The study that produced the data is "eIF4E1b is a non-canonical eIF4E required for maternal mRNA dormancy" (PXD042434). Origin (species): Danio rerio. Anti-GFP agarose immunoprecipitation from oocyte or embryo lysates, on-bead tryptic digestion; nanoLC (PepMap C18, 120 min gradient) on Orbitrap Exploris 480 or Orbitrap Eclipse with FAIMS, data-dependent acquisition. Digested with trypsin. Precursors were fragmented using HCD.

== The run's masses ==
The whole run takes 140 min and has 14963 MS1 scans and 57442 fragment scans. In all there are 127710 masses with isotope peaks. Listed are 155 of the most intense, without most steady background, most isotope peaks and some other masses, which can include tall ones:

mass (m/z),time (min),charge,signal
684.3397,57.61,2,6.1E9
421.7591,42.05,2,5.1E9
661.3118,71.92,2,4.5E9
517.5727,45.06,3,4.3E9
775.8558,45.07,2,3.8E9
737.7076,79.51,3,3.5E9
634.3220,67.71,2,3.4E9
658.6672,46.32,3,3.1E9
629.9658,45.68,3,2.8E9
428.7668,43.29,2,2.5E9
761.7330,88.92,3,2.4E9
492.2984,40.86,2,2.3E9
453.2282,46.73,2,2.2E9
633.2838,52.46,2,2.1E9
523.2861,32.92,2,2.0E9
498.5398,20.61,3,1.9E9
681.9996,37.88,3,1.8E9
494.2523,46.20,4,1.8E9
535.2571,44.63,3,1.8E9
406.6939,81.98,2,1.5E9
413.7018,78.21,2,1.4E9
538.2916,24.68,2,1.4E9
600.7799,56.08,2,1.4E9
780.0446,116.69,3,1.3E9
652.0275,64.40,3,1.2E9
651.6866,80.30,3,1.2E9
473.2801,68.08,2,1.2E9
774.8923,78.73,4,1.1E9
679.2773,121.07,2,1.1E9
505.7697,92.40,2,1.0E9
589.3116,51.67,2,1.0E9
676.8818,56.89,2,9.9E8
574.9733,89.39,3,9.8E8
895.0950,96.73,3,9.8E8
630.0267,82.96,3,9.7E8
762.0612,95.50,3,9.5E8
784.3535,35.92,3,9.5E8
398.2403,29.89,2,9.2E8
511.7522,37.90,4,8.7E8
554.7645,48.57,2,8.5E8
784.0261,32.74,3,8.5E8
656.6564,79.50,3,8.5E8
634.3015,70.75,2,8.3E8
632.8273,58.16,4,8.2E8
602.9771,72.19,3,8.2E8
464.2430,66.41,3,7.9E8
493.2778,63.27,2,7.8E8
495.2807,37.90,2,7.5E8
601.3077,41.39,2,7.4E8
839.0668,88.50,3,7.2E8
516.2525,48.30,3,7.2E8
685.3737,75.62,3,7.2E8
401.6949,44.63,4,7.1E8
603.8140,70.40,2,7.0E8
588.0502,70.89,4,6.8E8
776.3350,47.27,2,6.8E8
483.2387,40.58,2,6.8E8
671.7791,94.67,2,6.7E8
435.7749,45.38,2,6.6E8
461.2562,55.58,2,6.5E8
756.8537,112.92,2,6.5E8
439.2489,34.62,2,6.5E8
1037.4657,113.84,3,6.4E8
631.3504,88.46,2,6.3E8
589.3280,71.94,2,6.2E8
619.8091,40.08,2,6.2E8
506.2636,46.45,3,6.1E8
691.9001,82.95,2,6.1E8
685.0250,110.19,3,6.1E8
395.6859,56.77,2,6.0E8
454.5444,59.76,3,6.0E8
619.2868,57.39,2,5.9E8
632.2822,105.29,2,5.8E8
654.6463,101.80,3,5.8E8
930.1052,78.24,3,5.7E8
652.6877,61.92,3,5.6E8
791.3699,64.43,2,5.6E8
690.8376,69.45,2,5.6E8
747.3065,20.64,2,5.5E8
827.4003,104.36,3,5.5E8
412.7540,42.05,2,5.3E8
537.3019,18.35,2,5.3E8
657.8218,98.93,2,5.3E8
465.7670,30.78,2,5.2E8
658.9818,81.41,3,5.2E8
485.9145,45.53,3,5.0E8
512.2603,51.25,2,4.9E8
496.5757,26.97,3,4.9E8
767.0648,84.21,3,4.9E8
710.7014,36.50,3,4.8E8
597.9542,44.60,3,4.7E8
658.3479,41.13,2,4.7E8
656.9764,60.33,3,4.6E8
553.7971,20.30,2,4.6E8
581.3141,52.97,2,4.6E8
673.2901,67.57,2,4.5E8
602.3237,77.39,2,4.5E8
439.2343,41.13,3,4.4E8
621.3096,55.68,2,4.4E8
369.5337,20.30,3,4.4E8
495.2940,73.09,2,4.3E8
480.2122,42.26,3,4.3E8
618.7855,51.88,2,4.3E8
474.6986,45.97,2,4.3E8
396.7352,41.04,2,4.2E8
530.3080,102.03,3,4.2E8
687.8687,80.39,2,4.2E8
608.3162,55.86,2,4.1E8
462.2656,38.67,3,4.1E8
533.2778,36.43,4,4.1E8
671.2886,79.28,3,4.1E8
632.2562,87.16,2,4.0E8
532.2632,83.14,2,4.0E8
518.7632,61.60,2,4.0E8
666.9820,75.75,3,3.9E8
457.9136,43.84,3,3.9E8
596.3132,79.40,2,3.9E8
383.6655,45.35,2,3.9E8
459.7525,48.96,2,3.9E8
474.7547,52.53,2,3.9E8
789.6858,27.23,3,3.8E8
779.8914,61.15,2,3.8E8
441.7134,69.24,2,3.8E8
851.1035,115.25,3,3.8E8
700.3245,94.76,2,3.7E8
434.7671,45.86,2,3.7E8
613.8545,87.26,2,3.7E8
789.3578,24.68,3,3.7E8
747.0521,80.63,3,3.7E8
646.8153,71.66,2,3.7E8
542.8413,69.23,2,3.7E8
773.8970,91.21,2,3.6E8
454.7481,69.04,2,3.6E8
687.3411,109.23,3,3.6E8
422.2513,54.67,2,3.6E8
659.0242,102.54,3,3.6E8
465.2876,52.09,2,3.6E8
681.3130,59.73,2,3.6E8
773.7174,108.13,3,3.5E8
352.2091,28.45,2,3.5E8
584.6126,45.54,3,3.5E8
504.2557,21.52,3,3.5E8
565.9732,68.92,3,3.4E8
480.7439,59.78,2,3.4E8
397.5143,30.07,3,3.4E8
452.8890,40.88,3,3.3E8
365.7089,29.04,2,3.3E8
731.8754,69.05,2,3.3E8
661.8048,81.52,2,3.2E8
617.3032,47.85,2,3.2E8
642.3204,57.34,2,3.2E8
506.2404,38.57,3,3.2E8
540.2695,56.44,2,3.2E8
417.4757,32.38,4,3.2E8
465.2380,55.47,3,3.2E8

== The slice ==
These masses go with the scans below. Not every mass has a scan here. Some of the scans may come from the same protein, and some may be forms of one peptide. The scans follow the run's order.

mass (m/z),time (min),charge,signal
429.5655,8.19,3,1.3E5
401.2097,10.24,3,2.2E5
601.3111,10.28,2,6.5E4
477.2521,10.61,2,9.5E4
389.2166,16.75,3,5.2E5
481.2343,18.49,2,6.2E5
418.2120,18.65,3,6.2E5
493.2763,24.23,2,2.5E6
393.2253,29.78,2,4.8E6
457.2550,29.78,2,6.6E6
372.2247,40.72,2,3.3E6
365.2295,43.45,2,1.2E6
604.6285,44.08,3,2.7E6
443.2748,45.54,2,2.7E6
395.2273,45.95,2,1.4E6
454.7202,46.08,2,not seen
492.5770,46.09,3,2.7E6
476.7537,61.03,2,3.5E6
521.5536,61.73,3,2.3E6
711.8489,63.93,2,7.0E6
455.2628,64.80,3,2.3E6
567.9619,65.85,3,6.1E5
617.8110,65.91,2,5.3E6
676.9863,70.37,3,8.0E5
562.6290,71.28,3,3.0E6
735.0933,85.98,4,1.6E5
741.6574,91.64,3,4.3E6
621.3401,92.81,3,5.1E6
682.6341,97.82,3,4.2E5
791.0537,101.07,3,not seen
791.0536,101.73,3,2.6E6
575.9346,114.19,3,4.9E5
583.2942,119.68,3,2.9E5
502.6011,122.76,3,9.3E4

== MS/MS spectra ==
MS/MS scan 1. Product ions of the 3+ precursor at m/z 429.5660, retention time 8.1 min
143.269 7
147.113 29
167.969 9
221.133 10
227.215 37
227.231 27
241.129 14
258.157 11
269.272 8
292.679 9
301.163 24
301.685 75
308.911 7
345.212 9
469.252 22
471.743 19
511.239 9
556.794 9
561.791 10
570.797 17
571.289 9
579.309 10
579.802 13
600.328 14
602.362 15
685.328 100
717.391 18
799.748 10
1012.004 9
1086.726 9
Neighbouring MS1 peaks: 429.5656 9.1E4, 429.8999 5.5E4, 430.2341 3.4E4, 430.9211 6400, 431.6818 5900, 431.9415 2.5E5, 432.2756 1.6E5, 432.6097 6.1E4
Rank 1: SGRPATDTRPTK
Certainty: near certain
From: Matrin 3-like 1.2 isoform X1 (matr3l1.2, A0AC58H6E7)
Annotated peaks: y1 at 147.11, int(TR) at 258.16, y5-H2O++ at 292.68, b3 at 301.16, y5++ at 301.69, y3 at 345.21, b5 at 469.25, b9++ at 471.74, b11-H2O++ at 561.79, b11++ at 570.80, y11++ at 600.33, y5 at 602.36, b7 at 685.33, y6 at 717.39

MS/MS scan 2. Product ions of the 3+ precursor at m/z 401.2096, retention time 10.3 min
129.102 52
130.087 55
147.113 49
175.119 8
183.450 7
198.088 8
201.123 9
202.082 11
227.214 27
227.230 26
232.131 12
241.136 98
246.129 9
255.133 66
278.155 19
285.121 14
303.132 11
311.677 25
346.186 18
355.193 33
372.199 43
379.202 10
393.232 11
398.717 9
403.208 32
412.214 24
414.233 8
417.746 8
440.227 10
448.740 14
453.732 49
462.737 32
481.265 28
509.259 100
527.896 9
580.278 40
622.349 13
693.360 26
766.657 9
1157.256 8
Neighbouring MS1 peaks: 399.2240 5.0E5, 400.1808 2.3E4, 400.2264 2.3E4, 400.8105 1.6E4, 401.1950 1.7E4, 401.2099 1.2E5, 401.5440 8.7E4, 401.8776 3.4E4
Rank 1: RAGSHISNTMK
Certainty: near certain
From: Matrin 3-like 1.2 isoform X1 (matr3l1.2, A0AC58H6E7)
Annotated peaks: y1-H2O at 129.10, y1-NH3 at 130.09, y1 at 147.11, int(IS) at 201.12, int(SN) at 202.08, b5-H2O++ at 246.13, b5++ at 255.13, y2 at 278.16, int(SNT-H2O) at 285.12, int(SNT) at 303.13, b6++ at 311.68, b7-H2O++ at 346.19, b7++ at 355.19, b4 at 372.20, y3 at 379.20, b8-H2O++ at 403.21, b8++ at 412.21, b9-H2O++ at 453.73, b9++ at 462.74, a5 at 481.27, b5 at 509.26, y5 at 580.28, b6 at 622.35, y6 at 693.36

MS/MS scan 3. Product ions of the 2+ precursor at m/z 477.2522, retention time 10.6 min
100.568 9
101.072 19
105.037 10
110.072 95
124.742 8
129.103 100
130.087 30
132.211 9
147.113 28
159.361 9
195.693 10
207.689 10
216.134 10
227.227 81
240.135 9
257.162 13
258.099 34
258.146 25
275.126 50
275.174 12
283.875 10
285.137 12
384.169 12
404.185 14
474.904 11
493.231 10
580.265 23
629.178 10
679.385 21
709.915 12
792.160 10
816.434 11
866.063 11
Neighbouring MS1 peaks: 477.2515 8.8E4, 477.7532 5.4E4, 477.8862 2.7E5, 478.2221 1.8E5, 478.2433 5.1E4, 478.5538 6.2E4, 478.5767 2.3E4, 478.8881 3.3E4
Rank 1: HHFASVQK
Certainty: near certain
From: Bridging integrator 1b (bin1b, A0A2R8QMI5)
Annotated peaks: imm Q at 101.07, imm H at 110.07, y1-H2O at 129.10, y1-NH3 at 130.09, y1 at 147.11, y2-H2O at 257.16, y2-NH3 at 258.15, b2 at 275.13, y2 at 275.17, int(HF) at 285.14, b3-H2O at 404.19, b4 at 493.23, b5 at 580.27, y6 at 679.39, y7 at 816.43

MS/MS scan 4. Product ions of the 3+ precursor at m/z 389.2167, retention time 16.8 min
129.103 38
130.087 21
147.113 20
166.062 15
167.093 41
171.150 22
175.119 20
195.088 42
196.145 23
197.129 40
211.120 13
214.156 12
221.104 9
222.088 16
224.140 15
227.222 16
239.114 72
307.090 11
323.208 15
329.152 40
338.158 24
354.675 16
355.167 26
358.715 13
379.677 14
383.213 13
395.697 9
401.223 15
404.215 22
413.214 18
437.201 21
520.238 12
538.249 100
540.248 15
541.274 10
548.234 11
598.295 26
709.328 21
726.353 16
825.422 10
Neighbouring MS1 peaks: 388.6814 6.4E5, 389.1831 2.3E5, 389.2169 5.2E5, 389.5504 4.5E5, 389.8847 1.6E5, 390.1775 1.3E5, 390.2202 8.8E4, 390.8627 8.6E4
Rank 1: QLVVQGHGAEK
Certainty: near certain
From: E3 UFM1-protein ligase 1 (ufl1, Q6PGY6)
Annotated peaks: y1-H2O at 129.10, y1-NH3 at 130.09, y1 at 147.11, a2 at 214.16, b2-H2O at 224.14, b3-H2O at 323.21, y7-H2O++ at 354.68, y7-NH3++ at 355.17, parent-H2O+++ at 383.21, b8-H2O++ at 401.22, y4 at 404.22, y8++ at 413.21, y5 at 541.27, y6 at 598.30, y7-NH3 at 709.33, y7 at 726.35, y8 at 825.42

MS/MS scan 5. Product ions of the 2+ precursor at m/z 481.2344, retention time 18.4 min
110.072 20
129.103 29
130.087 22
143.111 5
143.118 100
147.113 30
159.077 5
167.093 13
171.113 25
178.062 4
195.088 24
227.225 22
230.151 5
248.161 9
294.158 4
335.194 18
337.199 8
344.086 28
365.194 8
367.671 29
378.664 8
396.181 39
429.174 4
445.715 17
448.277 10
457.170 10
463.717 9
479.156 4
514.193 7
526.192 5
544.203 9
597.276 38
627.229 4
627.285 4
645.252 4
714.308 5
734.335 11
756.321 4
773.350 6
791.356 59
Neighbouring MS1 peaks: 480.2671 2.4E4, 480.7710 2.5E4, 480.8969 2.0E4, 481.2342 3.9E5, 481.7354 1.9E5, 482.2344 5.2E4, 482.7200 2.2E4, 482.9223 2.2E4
Rank 1: AVGHC[+45.9877]ISTK
Certainty: very likely
From: Protein-glutamine gamma-glutamyltransferase K (tgm1l1, A0ACD6B7Y3)
Annotated peaks: imm H at 110.07, y1-H2O at 129.10, y1-NH3 at 130.09, a2 at 143.12, y1 at 147.11, int(GH-CO) at 167.09, b2 at 171.11, int(GH) at 195.09, y2-H2O at 230.15, y2 at 248.16, int(VGH) at 294.16, y3 at 335.19, a4 at 337.20, int(GHC[+45.9877]) at 344.09, b4 at 365.19, y6++ at 367.67, y7++ at 396.18, y8++ at 445.72, y4 at 448.28, int(GHC[+45.9877]I) at 457.17, b5 at 514.19, y5 at 597.28, b7 at 714.31, y6 at 734.34, y7-H2O at 773.35, y7 at 791.36

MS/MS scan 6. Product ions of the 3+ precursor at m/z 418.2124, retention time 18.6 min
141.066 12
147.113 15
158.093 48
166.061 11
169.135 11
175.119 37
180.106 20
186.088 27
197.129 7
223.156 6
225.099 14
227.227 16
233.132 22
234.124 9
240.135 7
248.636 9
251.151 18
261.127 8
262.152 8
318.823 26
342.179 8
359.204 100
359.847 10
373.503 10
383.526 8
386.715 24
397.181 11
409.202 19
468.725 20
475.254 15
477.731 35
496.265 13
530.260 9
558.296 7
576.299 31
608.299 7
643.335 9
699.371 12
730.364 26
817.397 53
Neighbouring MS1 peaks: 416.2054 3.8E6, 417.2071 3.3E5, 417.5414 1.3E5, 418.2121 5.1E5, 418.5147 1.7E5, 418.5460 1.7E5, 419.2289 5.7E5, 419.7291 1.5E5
Rank 1: NALHSSFHPSR
Certainty: near certain
From: Ependymin-like 1 (epdl1, F1RA32)
Annotated peaks: a2 at 158.09, y1 at 175.12, y3++ at 180.11, b2 at 186.09, int(LH-CO) at 223.16, int(HS) at 225.10, y4++ at 248.64, int(LH) at 251.15, y2 at 262.15, y8+++ at 318.82, y3-NH3 at 342.18, y3 at 359.20, y7++ at 409.20, y8-H2O++ at 468.73, y8++ at 477.73, y4 at 496.27, y5 at 643.34, y6 at 730.36, y7 at 817.40

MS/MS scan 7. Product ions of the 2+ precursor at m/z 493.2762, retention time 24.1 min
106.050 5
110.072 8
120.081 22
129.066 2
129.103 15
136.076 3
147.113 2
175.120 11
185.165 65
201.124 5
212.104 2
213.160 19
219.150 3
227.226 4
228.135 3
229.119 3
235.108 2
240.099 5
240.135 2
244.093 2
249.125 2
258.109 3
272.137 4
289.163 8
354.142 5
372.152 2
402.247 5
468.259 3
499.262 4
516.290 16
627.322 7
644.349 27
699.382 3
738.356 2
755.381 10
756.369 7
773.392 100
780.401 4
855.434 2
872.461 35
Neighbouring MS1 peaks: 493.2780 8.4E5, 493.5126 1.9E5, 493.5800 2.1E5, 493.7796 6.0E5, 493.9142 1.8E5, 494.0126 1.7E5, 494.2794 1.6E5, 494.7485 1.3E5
Rank 1: IVEQNLNR
Certainty: near certain
From: Protein-glutamine gamma-glutamyltransferase K (tgm1l1, A0ACD6B7Y3)
Annotated peaks: y1 at 175.12, a2 at 185.17, int(VE-CO) at 201.12, b2 at 213.16, int(NL) at 228.14, int(VE) at 229.12, int(EQ-H2O) at 240.10, int(EQ) at 258.11, y2-NH3 at 272.14, y2 at 289.16, int(EQN-H2O) at 354.14, int(EQN) at 372.15, y3 at 402.25, y4-NH3 at 499.26, y4 at 516.29, y5-NH3 at 627.32, y5 at 644.35, y6-H2O at 755.38, y6-NH3 at 756.37, y6 at 773.39, y7-NH3 at 855.43, y7 at 872.46

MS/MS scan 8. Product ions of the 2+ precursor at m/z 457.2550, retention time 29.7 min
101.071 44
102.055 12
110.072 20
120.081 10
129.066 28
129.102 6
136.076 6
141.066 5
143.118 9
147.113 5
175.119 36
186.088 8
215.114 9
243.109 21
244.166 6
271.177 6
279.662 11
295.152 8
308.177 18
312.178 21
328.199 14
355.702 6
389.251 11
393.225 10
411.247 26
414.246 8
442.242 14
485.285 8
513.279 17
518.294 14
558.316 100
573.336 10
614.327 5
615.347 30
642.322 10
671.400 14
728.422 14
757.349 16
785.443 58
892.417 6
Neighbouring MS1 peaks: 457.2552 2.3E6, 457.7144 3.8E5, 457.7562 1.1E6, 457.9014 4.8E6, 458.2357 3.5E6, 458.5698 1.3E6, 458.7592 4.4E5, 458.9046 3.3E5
Rank 1: GAGGIFVHR
Certainty: near certain
From: NADH dehydrogenase [ubiquinone] flavoprotein 2, mitochondrial (ndufv2, Q6PBX8)
Annotated peaks: a2 at 101.07, imm H at 110.07, imm F at 120.08, b2 at 129.07, y1 at 175.12, b3 at 186.09, a4 at 215.11, b4 at 243.11, y4++ at 279.66, y2-NH3 at 295.15, y2 at 312.18, y7++ at 393.23, y3 at 411.25, y4 at 558.32, y5 at 671.40, y6 at 728.42, y7 at 785.44

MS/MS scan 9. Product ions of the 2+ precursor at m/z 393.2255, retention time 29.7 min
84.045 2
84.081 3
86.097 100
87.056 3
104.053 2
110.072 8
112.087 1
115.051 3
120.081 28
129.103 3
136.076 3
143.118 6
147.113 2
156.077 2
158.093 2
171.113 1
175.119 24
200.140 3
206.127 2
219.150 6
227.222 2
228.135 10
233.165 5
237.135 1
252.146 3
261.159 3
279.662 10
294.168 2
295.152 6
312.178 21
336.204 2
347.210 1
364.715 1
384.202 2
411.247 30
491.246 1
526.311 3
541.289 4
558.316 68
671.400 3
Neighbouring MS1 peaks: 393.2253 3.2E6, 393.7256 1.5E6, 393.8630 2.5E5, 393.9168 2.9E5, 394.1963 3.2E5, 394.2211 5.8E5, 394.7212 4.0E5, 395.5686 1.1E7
Relative to scan 8, the neutral mass is about 128.06 Da lighter. The two peak together, so the shorter may have broken off the longer in the ion source. Recurring here: that scan's y1, y2, y3, y4, y4++ and y5. Moved by the same mass: that scan's b4 to 115.05 (b2 here).
Rank 1: GGIFVHR
Certainty: near certain
From: NADH dehydrogenase [ubiquinone] flavoprotein 2, mitochondrial (ndufv2, Q6PBX8)
Annotated peaks: imm L/I at 86.10, a2 at 87.06, imm H at 110.07, imm R-NH3 at 112.09, b2 at 115.05, imm F at 120.08, int(GI-CO) at 143.12, y1-NH3 at 158.09, int(GI) at 171.11, y1 at 175.12, a3 at 200.14, b3 at 228.14, int(IF-CO) at 233.17, int(VH) at 237.14, int(IF) at 261.16, y4++ at 279.66, y2-H2O at 294.17, y2-NH3 at 295.15, y2 at 312.18, y5++ at 336.20, y6++ at 364.72, int(FVH) at 384.20, y3 at 411.25, y4-NH3 at 541.29, y4 at 558.32, y5 at 671.40

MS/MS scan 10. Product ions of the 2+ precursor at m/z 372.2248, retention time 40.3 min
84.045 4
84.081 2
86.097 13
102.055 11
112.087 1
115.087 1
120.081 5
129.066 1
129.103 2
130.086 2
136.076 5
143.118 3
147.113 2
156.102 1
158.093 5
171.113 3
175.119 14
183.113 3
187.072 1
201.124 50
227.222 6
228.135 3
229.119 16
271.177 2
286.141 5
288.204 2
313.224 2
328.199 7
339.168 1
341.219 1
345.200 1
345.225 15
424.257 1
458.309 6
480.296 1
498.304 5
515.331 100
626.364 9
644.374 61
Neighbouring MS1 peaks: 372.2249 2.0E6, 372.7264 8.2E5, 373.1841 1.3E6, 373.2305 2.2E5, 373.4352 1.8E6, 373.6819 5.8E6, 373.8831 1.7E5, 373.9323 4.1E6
Rank 1: VEGLGLR
Certainty: near certain
From: Protein-glutamine gamma-glutamyltransferase K (tgm1l1, A0ACD6B7Y3)
Annotated peaks: imm E-H2O at 84.05, imm L/I at 86.10, imm E at 102.06, imm R-NH3 at 112.09, int(GL-CO) at 143.12, y1-NH3 at 158.09, int(GL) at 171.11, y1 at 175.12, int(EG) at 187.07, a2 at 201.12, int(GLG) at 228.14, b2 at 229.12, y2-NH3 at 271.18, b3 at 286.14, y2 at 288.20, y3-NH3 at 328.20, int(GLGL) at 341.22, y3 at 345.23, y4 at 458.31, y5-NH3 at 498.30, y5 at 515.33, y6-H2O at 626.36, y6 at 644.37

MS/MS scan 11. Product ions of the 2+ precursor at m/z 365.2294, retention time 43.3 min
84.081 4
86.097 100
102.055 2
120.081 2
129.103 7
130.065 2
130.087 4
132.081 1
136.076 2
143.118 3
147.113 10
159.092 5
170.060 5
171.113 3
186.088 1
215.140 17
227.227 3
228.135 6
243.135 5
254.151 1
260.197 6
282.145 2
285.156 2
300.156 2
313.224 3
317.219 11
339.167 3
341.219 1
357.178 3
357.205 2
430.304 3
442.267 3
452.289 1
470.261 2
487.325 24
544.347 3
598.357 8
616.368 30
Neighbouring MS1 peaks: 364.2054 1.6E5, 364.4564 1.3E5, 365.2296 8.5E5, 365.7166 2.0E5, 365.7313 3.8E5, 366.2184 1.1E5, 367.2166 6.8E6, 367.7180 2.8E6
Rank 1: IEGLGLK
Certainty: toss-up
Other candidates: IEGIGLK, toss-up
From: a variant or close relative of Protein-glutamine gamma-glutamyltransferase K (tgm1l1, A0ACD6B7Y3)
Annotated peaks (top candidate): imm K-NH3 at 84.08, imm L/I at 86.10, imm E at 102.06, y1-H2O at 129.10, y1-NH3 at 130.09, int(GL-CO) at 143.12, y1 at 147.11, int(GL) at 171.11, a2 at 215.14, int(GLG) at 228.14, b2 at 243.14, y2 at 260.20, b3-H2O at 282.15, b3 at 300.16, y3 at 317.22, int(GLGL) at 341.22, int(EGLG) at 357.18, y4 at 430.30, a5 at 442.27, b5 at 470.26, y5 at 487.33, y6-H2O at 598.36, y6 at 616.37

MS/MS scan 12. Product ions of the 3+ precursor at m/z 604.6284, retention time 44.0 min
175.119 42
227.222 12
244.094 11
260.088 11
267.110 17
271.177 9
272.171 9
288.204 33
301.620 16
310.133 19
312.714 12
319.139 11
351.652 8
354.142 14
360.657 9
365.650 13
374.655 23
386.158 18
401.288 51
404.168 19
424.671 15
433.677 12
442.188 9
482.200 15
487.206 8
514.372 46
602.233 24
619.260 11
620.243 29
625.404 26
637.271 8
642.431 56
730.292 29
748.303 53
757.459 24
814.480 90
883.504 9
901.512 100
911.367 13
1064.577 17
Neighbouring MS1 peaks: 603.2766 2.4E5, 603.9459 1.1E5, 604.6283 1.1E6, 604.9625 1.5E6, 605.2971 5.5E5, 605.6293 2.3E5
Rank 1: EHHTDQYSGDQLIIR
Certainty: near certain
From: Protein-glutamine gamma-glutamyltransferase K (tgm1l1, A0ACD6B7Y3)
Annotated peaks: y1 at 175.12, int(DQ) at 244.09, int(SGD) at 260.09, b2 at 267.11, y2-NH3 at 271.18, y2 at 288.20, b5-H2O++ at 301.62, int(HTD) at 354.14, b6-H2O++ at 365.65, b6++ at 374.66, b3-H2O at 386.16, y3 at 401.29, b3 at 404.17, int(HTDQ) at 482.20, b4-H2O at 487.21, y4 at 514.37, b5-H2O at 602.23, b5 at 620.24, y5-NH3 at 625.40, y5 at 642.43, b6-H2O at 730.29, b6 at 748.30, y6 at 757.46, y7 at 814.48, y8-H2O at 883.50, y8 at 901.51, b7 at 911.37, y9 at 1064.58

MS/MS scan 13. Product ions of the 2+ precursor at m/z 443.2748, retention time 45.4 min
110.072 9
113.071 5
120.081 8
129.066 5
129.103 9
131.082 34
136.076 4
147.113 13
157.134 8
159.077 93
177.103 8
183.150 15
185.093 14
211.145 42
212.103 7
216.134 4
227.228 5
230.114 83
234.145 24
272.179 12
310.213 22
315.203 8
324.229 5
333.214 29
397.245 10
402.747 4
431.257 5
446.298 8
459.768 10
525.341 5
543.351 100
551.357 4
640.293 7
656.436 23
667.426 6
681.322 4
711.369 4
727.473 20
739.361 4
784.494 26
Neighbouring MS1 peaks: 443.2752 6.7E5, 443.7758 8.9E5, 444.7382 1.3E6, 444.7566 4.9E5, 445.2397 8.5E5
Rank 1: TGALPLVSK
Certainty: near certain
From: Protein-glutamine gamma-glutamyltransferase K (tgm1l1, A0ACD6B7Y3)
Annotated peaks: int(GA) at 129.07, y1-H2O at 129.10, a2 at 131.08, y1 at 147.11, b2 at 159.08, int(LP-CO) at 183.15, int(LP) at 211.15, b3-H2O at 212.10, y2-H2O at 216.13, b3 at 230.11, y2 at 234.15, y5++ at 272.18, int(PLV) at 310.21, y3-H2O at 315.20, int(LPL) at 324.23, y3 at 333.21, int(PLVS) at 397.25, y4 at 446.30, y5-H2O at 525.34, y5 at 543.35, y6 at 656.44, y7 at 727.47, y8 at 784.49

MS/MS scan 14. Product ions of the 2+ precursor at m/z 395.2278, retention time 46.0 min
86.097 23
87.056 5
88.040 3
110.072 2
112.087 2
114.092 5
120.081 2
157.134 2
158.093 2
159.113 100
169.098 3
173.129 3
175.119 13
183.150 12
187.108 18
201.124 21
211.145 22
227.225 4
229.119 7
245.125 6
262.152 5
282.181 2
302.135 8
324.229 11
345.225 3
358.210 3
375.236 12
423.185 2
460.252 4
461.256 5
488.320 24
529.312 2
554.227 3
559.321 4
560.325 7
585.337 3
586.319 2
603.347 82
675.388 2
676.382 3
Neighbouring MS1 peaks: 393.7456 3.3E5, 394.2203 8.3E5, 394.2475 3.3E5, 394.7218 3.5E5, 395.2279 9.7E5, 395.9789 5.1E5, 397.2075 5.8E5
Rank 1: SVDLLSR
Certainty: near certain
From: Protein-glutamine gamma-glutamyltransferase K (tgm1l1, A0ACD6B7Y3)
Annotated peaks: imm L/I at 86.10, imm D at 88.04, imm R-NH3 at 112.09, y1-NH3 at 158.09, a2 at 159.11, b2-H2O at 169.10, int(LS-CO) at 173.13, y1 at 175.12, b2 at 187.11, int(LS) at 201.12, int(DL) at 229.12, y2-NH3 at 245.13, y2 at 262.15, b3 at 302.14, y3-NH3 at 358.21, y3 at 375.24, y4 at 488.32, y5-H2O at 585.34, y5-NH3 at 586.32, y5 at 603.35

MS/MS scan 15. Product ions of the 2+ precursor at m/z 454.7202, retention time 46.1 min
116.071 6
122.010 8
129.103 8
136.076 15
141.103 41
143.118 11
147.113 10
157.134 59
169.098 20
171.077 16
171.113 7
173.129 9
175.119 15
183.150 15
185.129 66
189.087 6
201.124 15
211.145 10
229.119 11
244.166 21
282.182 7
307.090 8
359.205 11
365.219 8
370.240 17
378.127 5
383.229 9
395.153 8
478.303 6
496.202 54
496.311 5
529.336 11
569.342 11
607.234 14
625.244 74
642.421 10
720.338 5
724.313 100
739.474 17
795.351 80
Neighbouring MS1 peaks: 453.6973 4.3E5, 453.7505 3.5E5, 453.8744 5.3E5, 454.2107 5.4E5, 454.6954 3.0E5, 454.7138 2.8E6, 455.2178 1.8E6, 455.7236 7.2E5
Rank 1: IAVETAC[+45.9877]R
Certainty: very likely
From: Protein-glutamine gamma-glutamyltransferase K (tgm1l1, A0ACD6B7Y3)
Annotated peaks: int(AV-CO) at 143.12, a2 at 157.13, int(AV) at 171.11, y1 at 175.12, b2 at 185.13, int(VE-CO) at 201.12, int(VE) at 229.12, y2-NH3 at 307.09, y3-NH3 at 378.13, y3 at 395.15, y4 at 496.20, y5-H2O at 607.23, y5 at 625.24, y6 at 724.31, y7 at 795.35

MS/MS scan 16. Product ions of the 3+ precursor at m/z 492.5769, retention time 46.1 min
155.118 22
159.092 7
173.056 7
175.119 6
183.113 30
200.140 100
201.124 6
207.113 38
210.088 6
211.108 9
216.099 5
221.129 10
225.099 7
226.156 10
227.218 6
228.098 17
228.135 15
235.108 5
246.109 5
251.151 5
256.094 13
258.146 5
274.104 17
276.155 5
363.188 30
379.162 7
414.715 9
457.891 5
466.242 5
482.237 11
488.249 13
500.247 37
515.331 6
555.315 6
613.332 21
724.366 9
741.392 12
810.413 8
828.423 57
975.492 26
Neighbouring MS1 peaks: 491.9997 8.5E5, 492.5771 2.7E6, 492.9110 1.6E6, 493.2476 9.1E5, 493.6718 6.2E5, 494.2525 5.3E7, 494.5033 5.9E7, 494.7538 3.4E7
Rank 1: NLDGTFSQIHSEK
Certainty: near certain
From: Protein-glutamine gamma-glutamyltransferase K (tgm1l1, A0ACD6B7Y3)
Annotated peaks: int(DG) at 173.06, a2 at 200.14, int(FS-CO) at 207.11, b2-NH3 at 211.11, int(SQ) at 216.10, int(HS) at 225.10, b2 at 228.14, int(FS) at 235.11, int(IH) at 251.15, int(DGT-H2O) at 256.09, y2-H2O at 258.15, int(DGT) at 274.10, y2 at 276.16, y3 at 363.19, y7++ at 414.72, int(SQIH) at 466.24, y4-H2O at 482.24, y8++ at 488.25, y4 at 500.25, y5 at 613.33, y6-NH3 at 724.37, y6 at 741.39, y7-H2O at 810.41, y7 at 828.42, y8 at 975.49

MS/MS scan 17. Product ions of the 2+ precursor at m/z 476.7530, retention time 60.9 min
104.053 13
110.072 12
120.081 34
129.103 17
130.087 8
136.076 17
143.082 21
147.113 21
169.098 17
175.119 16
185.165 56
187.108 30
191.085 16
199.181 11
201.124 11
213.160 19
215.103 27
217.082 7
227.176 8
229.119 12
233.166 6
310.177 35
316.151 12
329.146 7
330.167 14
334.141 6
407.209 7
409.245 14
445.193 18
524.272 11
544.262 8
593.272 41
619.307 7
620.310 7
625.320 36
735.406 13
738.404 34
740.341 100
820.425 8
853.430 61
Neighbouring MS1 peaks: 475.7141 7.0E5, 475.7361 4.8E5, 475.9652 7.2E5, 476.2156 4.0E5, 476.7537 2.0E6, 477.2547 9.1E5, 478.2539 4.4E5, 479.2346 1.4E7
Rank 1: VDITDVYK
Certainty: near certain
From: Protein-glutamine gamma-glutamyltransferase K (tgm1l1, A0ACD6B7Y3)
Annotated peaks: y1-H2O at 129.10, y1-NH3 at 130.09, imm Y at 136.08, y1 at 147.11, a2 at 187.11, b2 at 215.10, y2 at 310.18, int(TDV) at 316.15, int(DIT) at 330.17, y3 at 409.25, int(DITD) at 445.19, y4 at 524.27, b5 at 544.26, y5 at 625.32, y6 at 738.40, y7 at 853.43

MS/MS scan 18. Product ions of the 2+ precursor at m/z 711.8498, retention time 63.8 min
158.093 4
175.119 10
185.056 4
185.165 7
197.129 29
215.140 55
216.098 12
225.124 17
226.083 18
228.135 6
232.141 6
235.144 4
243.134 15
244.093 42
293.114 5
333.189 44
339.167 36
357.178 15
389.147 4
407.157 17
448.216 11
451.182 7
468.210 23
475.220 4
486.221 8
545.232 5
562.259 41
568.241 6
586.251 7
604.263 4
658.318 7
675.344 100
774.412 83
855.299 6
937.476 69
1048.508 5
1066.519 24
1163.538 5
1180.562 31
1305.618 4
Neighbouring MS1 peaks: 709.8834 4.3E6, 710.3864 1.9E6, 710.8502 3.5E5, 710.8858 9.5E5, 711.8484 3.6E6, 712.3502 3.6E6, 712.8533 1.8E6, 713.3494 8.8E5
Rank 1: ELNEYVLNDTGR
Certainty: near certain
From: Protein-glutamine gamma-glutamyltransferase K (tgm1l1, A0ACD6B7Y3)
Annotated peaks: y1-NH3 at 158.09, y1 at 175.12, a2 at 215.14, int(NE-CO) at 216.10, b2-H2O at 225.12, int(NE-H2O) at 226.08, int(LN) at 228.14, y2 at 232.14, b2 at 243.13, int(NE) at 244.09, int(EY) at 293.11, y3 at 333.19, b3-H2O at 339.17, b3 at 357.18, int(NEY-H2O) at 389.15, int(NEY) at 407.16, y4 at 448.22, b4-H2O at 468.21, b4 at 486.22, y5-NH3 at 545.23, y5 at 562.26, y6-NH3 at 658.32, y6 at 675.34, y7 at 774.41, y8 at 937.48, y9-H2O at 1048.51, y9 at 1066.52, y10-NH3 at 1163.54, y10 at 1180.56

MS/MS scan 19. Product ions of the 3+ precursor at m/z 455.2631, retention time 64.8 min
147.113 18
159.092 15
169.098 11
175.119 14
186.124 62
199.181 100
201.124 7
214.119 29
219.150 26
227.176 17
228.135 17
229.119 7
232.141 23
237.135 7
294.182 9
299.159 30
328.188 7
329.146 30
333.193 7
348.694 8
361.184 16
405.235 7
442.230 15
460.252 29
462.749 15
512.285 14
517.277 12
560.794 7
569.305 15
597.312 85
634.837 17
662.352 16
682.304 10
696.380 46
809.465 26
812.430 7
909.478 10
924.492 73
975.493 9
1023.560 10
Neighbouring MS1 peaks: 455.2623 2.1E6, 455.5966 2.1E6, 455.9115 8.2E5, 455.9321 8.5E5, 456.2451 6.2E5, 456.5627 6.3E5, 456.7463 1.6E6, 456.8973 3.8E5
Rank 1: IINVDLVHVEGR
Certainty: near certain
From: E3 UFM1-protein ligase 1 (ufl1, Q6PGY6)
Annotated peaks: y1 at 175.12, int(NV-CO) at 186.12, a2 at 199.18, int(DL-CO) at 201.12, int(NV) at 214.12, b2 at 227.18, int(IN) at 228.14, int(DL) at 229.12, y2 at 232.14, int(VH) at 237.14, y5++ at 299.16, int(VDL) at 328.19, int(NVD) at 329.15, y6++ at 348.69, y3 at 361.18, y7++ at 405.24, int(INVD) at 442.23, y4 at 460.25, y8++ at 462.75, y9++ at 512.29, y10-NH3++ at 560.79, y10++ at 569.31, y5 at 597.31, y6 at 696.38, y7 at 809.47, y8 at 924.49, y9 at 1023.56

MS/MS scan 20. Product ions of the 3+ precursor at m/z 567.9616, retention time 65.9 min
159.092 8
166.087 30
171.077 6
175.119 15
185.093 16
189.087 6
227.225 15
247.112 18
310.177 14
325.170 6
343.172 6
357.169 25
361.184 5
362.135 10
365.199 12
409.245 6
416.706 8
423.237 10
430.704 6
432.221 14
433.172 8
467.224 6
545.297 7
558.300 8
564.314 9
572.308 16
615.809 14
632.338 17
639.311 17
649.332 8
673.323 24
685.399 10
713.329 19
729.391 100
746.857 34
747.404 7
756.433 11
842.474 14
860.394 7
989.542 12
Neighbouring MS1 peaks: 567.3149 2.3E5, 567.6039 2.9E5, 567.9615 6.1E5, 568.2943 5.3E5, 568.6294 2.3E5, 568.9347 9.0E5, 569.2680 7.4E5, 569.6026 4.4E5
Rank 1: VM[Oxidation]VTEHFIPSIAGER
Certainty: near certain
From: Protein-glutamine gamma-glutamyltransferase K (tgm1l1, A0ACD6B7Y3)
Annotated peaks: y1 at 175.12, int(PS) at 185.09, b2 at 247.11, y3-H2O at 343.17, b6++ at 357.17, y3 at 361.18, y7++ at 365.20, b7++ at 430.70, y4 at 432.22, int(VTEH) at 467.22, y6 at 632.34, b6-CH4SO at 649.33, b6 at 713.33, y7 at 729.39, y8 at 842.47, b7 at 860.39, y9 at 989.54

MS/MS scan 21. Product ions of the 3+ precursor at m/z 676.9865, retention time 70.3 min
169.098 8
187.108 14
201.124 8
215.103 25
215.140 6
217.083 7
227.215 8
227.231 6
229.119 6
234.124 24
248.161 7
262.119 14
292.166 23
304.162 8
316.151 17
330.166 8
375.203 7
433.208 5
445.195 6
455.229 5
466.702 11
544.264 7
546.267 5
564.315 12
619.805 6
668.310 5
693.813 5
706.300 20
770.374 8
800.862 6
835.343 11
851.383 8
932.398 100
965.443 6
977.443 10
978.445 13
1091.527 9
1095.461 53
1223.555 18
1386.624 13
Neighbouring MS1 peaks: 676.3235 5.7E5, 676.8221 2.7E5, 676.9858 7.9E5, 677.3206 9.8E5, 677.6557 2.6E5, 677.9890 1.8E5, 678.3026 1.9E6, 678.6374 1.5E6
Against scan 17, this peptide measures about 1076.45 Da heavier. Recurring here: scan 17's b2 and b5. Moved by the same mass: scan 17's y1 to 1223.56 (y10 here), y2 to 1386.62 (y11 here).
Rank 1: VDITDVYKYPEGSEEER
Certainty: near certain
From: Protein-glutamine gamma-glutamyltransferase K (tgm1l1, A0ACD6B7Y3)
Annotated peaks: a2 at 187.11, int(DI-CO) at 201.12, b2 at 215.10, int(IT) at 215.14, int(TD) at 217.08, int(DI) at 229.12, int(YK) at 292.17, y2 at 304.16, int(TDV) at 316.15, int(DIT) at 330.17, y3 at 433.21, int(DITD) at 445.20, int(YKY) at 455.23, y8++ at 466.70, b5 at 544.26, y11++ at 693.81, y6 at 706.30, y13++ at 800.86, y7 at 835.34, y14++ at 851.38, y8 at 932.40, y16++ at 965.44, y9 at 1095.46, y10 at 1223.56, y11 at 1386.62

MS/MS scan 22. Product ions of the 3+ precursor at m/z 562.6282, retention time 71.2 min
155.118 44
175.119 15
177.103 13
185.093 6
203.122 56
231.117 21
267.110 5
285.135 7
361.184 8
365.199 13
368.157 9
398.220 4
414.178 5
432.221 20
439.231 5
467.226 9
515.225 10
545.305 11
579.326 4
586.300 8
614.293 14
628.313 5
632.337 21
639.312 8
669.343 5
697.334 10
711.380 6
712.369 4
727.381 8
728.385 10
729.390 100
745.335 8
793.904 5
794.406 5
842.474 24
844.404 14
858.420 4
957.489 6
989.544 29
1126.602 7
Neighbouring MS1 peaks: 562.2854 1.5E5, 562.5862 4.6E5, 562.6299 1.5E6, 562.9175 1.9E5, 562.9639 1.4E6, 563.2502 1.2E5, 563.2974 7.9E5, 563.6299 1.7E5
Compared with scan 20, this peptide measures about 16.00 Da lighter. The peaks in common include scan 20's y1, y3, y4, y6, y7, y7++, y8 and y9. Shifted by that mass: scan 20's b2 to 231.12, b6 to 697.33, b7 to 844.40.
Rank 1: VMVTEHFIPSIAGER
Certainty: near certain
From: Protein-glutamine gamma-glutamyltransferase K (tgm1l1, A0ACD6B7Y3)
Annotated peaks: y1 at 175.12, int(PS) at 185.09, a2 at 203.12, b2 at 231.12, int(EH) at 267.11, int(HF) at 285.14, y3 at 361.18, y7++ at 365.20, int(TEH) at 368.16, int(HFI) at 398.22, int(EHF) at 414.18, y4 at 432.22, int(VTEH) at 467.23, int(TEHF) at 515.23, y5 at 545.31, y6 at 632.34, a6 at 669.34, b6 at 697.33, y7-H2O at 711.38, y7-NH3 at 712.37, y13++ at 728.39, y7 at 729.39, y14++ at 793.90, y14++ isotope at 794.41, y8 at 842.47, b7 at 844.40, b8 at 957.49, y9 at 989.54, y10 at 1126.60

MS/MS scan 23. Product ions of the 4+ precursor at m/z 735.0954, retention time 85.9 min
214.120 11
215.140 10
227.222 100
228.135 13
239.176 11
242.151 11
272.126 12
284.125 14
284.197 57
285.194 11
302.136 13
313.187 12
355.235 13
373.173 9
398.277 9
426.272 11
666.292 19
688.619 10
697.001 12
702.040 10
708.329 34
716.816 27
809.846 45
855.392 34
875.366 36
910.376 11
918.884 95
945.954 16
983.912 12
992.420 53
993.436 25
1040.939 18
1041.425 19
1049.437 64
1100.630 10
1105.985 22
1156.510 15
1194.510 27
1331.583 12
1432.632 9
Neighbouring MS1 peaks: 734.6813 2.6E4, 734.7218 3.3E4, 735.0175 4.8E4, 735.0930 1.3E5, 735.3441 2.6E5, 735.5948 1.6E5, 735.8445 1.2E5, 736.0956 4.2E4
Rank 1: GLLAAAETLNFSMGETHSDHFGSSSQSR
Certainty: near certain
From: Matrin 3-like 1.2 isoform X1 (matr3l1.2, A0AC58H6E7)
Annotated peaks: int(AAA) at 214.12, int(TL) at 215.14, int(LN) at 228.14, int(AAE) at 272.13, int(AET-H2O) at 284.13, b3 at 284.20, int(AET) at 302.14, b4 at 355.24, int(AAET) at 373.17, a5 at 398.28, b5 at 426.27, y12++ at 666.29, y7 at 708.33, y13++ at 716.82, y15++ at 809.85, y8 at 855.39, y16++ at 875.37, y17-NH3++ at 910.38, y17++ at 918.88, y18-NH3++ at 983.91, y18++ at 992.42, y19-NH3++ at 1040.94, y19++ at 1049.44, y20++ at 1105.99, y21++ at 1156.51, y11 at 1194.51, y12 at 1331.58, y13 at 1432.63

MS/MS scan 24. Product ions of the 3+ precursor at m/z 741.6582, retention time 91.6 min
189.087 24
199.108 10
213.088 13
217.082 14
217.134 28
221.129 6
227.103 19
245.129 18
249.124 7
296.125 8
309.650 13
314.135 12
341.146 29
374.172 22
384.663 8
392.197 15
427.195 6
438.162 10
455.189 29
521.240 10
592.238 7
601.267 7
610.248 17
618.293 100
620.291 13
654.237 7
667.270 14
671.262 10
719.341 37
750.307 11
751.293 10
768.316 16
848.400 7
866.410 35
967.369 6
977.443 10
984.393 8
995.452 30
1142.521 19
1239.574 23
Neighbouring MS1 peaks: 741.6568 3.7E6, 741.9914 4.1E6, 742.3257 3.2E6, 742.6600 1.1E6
Rank 1: DTPENNPDTPFEFTPENMK
Certainty: near certain
From: NADH dehydrogenase [ubiquinone] flavoprotein 2, mitochondrial (ndufv2, Q6PBX8)
Annotated peaks: a2 at 189.09, int(TP) at 199.11, int(PD) at 213.09, b2 at 217.08, int(PF-CO) at 217.13, int(FT-CO) at 221.13, int(PE) at 227.10, int(PF) at 245.13, int(FT) at 249.12, b3-H2O at 296.13, y5++ at 309.65, b3 at 314.14, int(PEN) at 341.15, int(PFE) at 374.17, y3 at 392.20, int(PENN) at 455.19, y4 at 521.24, y5-NH3 at 601.27, y5 at 618.29, y10++ at 620.29, b6-NH3 at 654.24, int(PENNPD) at 667.27, b6 at 671.26, y6 at 719.34, b7-H2O at 750.31, b7-NH3 at 751.29, b7 at 768.32, y7-H2O at 848.40, y7 at 866.41, b9-NH3 at 967.37, y8-H2O at 977.44, b9 at 984.39, y8 at 995.45, y9 at 1142.52, y10 at 1239.57

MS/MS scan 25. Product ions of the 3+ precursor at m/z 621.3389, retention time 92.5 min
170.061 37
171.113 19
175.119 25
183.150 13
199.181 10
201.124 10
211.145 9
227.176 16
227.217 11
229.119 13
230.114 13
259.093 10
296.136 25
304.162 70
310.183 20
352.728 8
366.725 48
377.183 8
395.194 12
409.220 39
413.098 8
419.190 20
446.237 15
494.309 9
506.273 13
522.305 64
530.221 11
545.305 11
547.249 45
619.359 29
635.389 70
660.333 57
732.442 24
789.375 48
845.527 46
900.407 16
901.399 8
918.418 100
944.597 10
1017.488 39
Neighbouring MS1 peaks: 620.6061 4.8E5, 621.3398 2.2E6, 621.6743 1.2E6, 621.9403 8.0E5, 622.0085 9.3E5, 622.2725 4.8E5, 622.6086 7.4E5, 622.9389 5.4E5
Rank 1: GTHIIIPLVEELQDER
Certainty: near certain
From: Protein-glutamine gamma-glutamyltransferase K (tgm1l1, A0ACD6B7Y3)
Annotated peaks: y1 at 175.12, int(IP-CO) at 183.15, int(II-CO) at 199.18, int(VE-CO) at 201.12, int(IP) at 211.15, int(II) at 227.18, int(VE) at 229.12, int(EE) at 259.09, b3 at 296.14, y2 at 304.16, b7++ at 366.73, y6++ at 395.19, b4 at 409.22, y3 at 419.19, a5 at 494.31, b5 at 522.31, y4-NH3 at 530.22, y4 at 547.25, b6 at 635.39, y5 at 660.33, b7 at 732.44, y6 at 789.38, b8 at 845.53, y7-H2O at 900.41, y7-NH3 at 901.40, y7 at 918.42, b9 at 944.60, y8 at 1017.49

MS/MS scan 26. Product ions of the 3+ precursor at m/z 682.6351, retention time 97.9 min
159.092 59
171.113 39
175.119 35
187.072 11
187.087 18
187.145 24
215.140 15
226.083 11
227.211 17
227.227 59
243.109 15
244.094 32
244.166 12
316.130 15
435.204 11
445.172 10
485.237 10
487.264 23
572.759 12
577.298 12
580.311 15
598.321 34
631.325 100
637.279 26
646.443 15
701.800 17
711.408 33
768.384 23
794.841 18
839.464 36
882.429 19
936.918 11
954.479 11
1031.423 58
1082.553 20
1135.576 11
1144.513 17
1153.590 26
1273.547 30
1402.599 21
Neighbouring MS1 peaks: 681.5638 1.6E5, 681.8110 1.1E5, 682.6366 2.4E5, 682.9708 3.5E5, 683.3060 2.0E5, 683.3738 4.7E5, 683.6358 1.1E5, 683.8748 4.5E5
Rank 1: GIEGTWEEIC[+45.9877]NHPVMER
Certainty: very likely
From: long-chain-fatty-acid--CoA ligase (acsl4a, Q6PFP1)
Annotated peaks: imm W at 159.09, b2 at 171.11, y1 at 175.12, int(EG) at 187.07, int(WE) at 316.13, y3 at 435.20, int(WEE) at 445.17, y9++ at 572.76, y5 at 631.33, y10++ at 637.28, y11++ at 701.80, y6 at 768.38, y12++ at 794.84, y7 at 882.43, y8 at 1031.42, y9 at 1144.51, y10 at 1273.55, y11 at 1402.60

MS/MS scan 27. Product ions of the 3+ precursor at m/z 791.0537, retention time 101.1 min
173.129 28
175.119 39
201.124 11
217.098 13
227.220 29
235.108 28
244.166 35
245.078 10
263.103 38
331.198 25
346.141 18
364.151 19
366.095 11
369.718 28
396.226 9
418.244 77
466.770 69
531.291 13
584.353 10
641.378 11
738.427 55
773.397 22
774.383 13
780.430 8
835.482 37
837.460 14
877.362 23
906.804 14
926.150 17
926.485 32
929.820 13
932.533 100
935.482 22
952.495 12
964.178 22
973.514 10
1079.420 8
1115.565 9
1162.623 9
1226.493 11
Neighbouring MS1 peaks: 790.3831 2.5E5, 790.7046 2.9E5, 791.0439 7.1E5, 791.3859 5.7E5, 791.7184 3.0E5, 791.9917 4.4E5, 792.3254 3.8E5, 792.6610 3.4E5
Rank 1: FSC[+45.9877]EPAGGLTSLTEPPPGPGVGVR
Certainty: very likely
From: NADH dehydrogenase [ubiquinone] flavoprotein 2, mitochondrial (ndufv2, Q6PBX8)
Annotated peaks: int(SL-CO) at 173.13, y1 at 175.12, int(SL) at 201.12, b2-H2O at 217.10, b2 at 235.11, b3-H2O at 366.10, y8++ at 369.72, int(PAGGL) at 396.23, y9++ at 418.24, y10++ at 466.77, y11++ at 531.29, y6 at 584.35, y7 at 641.38, y8 at 738.43, y16-NH3++ at 780.43, y9 at 835.48, y10 at 932.53, y12 at 1162.62

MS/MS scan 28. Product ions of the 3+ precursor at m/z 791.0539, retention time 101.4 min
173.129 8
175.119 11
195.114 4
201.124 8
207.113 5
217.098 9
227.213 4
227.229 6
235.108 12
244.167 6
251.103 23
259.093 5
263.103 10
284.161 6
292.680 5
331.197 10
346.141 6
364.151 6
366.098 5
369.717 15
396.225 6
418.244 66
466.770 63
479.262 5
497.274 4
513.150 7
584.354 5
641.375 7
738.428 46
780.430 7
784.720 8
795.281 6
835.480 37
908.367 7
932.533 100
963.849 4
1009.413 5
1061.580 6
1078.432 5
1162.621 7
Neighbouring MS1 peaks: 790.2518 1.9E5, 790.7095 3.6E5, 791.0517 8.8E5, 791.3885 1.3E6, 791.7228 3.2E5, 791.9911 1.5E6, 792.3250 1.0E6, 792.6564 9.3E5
The same precursor as scan 27 and at about the same time. Recurring here: scan 27's y7, y8, y8++, y9, y9++, y10, y10++ and y12.
Rank 1: FSC[+45.9877]EPAGGLTSLTEPPPGPGVGVR
Certainty: very likely
From: NADH dehydrogenase [ubiquinone] flavoprotein 2, mitochondrial (ndufv2, Q6PBX8)
Annotated peaks: int(SL-CO) at 173.13, y1 at 175.12, int(PP) at 195.11, int(SL) at 201.12, a2 at 207.11, b2-H2O at 217.10, b2 at 235.11, y6++ at 292.68, b3-H2O at 366.10, y8++ at 369.72, int(PAGGL) at 396.23, y9++ at 418.24, y10++ at 466.77, int(PAGGLT) at 497.27, b4 at 513.15, y6 at 584.35, y7 at 641.38, y8 at 738.43, y16-NH3++ at 780.43, b8 at 795.28, y9 at 835.48, b9 at 908.37, y10 at 932.53, b10 at 1009.41, y11 at 1061.58, b11-H2O at 1078.43, y12 at 1162.62

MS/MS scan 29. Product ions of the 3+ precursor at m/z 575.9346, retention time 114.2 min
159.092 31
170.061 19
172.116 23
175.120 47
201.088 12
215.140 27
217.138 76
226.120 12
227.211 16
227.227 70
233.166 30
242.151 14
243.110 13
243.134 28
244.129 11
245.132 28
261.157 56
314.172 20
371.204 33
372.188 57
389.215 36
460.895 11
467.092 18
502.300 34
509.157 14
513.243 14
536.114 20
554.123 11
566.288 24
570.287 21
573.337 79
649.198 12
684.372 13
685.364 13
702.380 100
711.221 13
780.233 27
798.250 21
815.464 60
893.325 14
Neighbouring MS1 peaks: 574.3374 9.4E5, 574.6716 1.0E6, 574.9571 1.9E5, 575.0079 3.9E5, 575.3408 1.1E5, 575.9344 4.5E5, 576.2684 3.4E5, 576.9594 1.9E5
Rank 1: MLC[+45.9877]DSDSILEAIQNK
Certainty: very likely
From: NADH dehydrogenase [ubiquinone] flavoprotein 2, mitochondrial (ndufv2, Q6PBX8)
Annotated peaks: int(EA) at 201.09, int(LE-CO) at 215.14, a2 at 217.14, int(IQ) at 242.15, int(QN) at 243.11, int(LE) at 243.13, y2-NH3 at 244.13, b2 at 245.13, y2 at 261.16, int(LEA) at 314.17, y3-H2O at 371.20, y3-NH3 at 372.19, y3 at 389.22, int(C[+45.9877]DSD) at 467.09, y4 at 502.30, b4 at 509.16, y5 at 573.34, y6-H2O at 684.37, y6 at 702.38, b6 at 711.22, b7-H2O at 780.23, b7 at 798.25, y7 at 815.46, b8-H2O at 893.33

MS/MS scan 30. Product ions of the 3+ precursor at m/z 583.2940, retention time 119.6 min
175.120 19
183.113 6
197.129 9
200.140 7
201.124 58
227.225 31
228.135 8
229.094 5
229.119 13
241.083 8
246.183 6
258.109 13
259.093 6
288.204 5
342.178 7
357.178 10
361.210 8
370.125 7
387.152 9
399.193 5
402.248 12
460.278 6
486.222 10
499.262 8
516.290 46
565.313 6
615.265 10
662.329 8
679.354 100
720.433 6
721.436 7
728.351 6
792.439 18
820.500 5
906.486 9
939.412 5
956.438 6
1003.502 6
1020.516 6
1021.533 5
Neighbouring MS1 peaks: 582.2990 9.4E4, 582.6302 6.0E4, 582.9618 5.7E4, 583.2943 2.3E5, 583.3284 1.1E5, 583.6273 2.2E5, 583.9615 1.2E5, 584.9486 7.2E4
Rank 1: DLQEEINNLYNNIR
Certainty: near certain
From: E3 UFM1-protein ligase 1 (ufl1, Q6PGY6)
Annotated peaks: y1 at 175.12, int(IN-CO) at 200.14, a2 at 201.12, int(IN) at 228.14, int(NN) at 229.09, b2 at 229.12, int(EE-H2O) at 241.08, int(QE) at 258.11, int(EE) at 259.09, y2 at 288.20, int(INN) at 342.18, b3 at 357.18, int(QEE) at 387.15, y3 at 402.25, b4 at 486.22, y4-NH3 at 499.26, y4 at 516.29, b5 at 615.27, y5-NH3 at 662.33, y5 at 679.35, b6 at 728.35, y6 at 792.44, y7 at 906.49, b8-NH3 at 939.41, b8 at 956.44, y8-NH3 at 1003.50

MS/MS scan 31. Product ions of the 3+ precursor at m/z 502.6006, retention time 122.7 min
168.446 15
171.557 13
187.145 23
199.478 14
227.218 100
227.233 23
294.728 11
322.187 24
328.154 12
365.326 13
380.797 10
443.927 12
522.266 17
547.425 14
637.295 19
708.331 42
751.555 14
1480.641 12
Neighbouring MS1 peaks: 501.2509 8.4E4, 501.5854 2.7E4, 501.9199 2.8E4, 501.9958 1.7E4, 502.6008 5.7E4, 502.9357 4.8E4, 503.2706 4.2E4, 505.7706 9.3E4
Rank 1: TIVEELLADAEFR
Certainty: very likely
From: Deoxynucleotidyltransferase terminal-interacting protein 2 (dnttip2, A0A8N7UZA2)
Annotated peaks: a2 at 187.15, y2 at 322.19, y4 at 522.27, y5 at 637.30, y6 at 708.33

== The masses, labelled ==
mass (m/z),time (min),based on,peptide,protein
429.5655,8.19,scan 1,SGRPATDTRPTK,matr3l1.2
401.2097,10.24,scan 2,RAGSHISNTMK,matr3l1.2
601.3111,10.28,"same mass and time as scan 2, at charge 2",RAGSHISNTMK,matr3l1.2
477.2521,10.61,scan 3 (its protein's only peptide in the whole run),HHFASVQK,bin1b (rests on one peptide)
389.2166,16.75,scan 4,QLVVQGHGAEK,ufl1
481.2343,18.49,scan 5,AVGHC[+45.9877]ISTK,tgm1l1
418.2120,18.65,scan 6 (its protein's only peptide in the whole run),NALHSSFHPSR,epdl1 (rests on one peptide)
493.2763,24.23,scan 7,IVEQNLNR,tgm1l1
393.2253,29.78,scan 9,GGIFVHR,ndufv2
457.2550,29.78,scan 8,GAGGIFVHR,ndufv2
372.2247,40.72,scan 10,VEGLGLR,tgm1l1
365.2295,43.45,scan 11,IEGLGLK (I or L uncertain),a variant or close relative of tgm1l1
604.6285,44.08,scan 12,EHHTDQYSGDQLIIR,tgm1l1
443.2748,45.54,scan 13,TGALPLVSK,tgm1l1
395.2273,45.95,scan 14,SVDLLSR,tgm1l1
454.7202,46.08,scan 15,IAVETAC[+45.9877]R,tgm1l1
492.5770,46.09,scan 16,NLDGTFSQIHSEK,tgm1l1
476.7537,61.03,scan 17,VDITDVYK,tgm1l1
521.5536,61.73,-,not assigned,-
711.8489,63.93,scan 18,ELNEYVLNDTGR,tgm1l1
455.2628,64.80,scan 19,IINVDLVHVEGR,ufl1
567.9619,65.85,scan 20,VM[Oxidation]VTEHFIPSIAGER,tgm1l1
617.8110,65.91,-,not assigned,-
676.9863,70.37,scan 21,VDITDVYKYPEGSEEER,tgm1l1
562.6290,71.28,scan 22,VMVTEHFIPSIAGER,tgm1l1
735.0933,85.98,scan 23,GLLAAAETLNFSMGETHSDHFGSSSQSR,matr3l1.2
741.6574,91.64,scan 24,DTPENNPDTPFEFTPENMK,ndufv2
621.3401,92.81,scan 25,GTHIIIPLVEELQDER,tgm1l1
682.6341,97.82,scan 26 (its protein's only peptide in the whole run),GIEGTWEEIC[+45.9877]NHPVMER,acsl4a (rests on one peptide)
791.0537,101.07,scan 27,FSC[+45.9877]EPAGGLTSLTEPPPGPGVGVR,ndufv2
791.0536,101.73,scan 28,FSC[+45.9877]EPAGGLTSLTEPPPGPGVGVR,ndufv2
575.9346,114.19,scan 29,MLC[+45.9877]DSDSILEAIQNK,ndufv2
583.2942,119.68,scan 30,DLQEEINNLYNNIR,ufl1
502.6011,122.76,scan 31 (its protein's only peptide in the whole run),TIVEELLADAEFR,dnttip2 (rests on one peptide)

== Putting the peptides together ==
- Scans 1, 2 and 23: 3 peptides of Matrin 3-like 1.2 isoform X1 (matr3l1.2, A0AC58H6E7). These scans cover residues 19-46, 67-77 and 426-437 of its 1155 residues.
- Scans 4, 19 and 30: 3 peptides of E3 UFM1-protein ligase 1 (ufl1, Q6PGY6). These scans cover residues 85-96, 540-553 and 738-748 of its 793 residues.
- Scans 5, 7, 10, 11, 12, 13, 14, 15, 16, 17, 18, 20, 21, 22 and 25: 14 peptides of Protein-glutamine gamma-glutamyltransferase K (tgm1l1, A0ACD6B7Y3) or of its close relatives.
- Scans 8, 9, 24, 27, 28 and 29: 5 peptides of NADH dehydrogenase [ubiquinone] flavoprotein 2, mitochondrial (ndufv2, Q6PBX8). These scans cover residues 29-56, 136-150 and 218-241 of its 244 residues.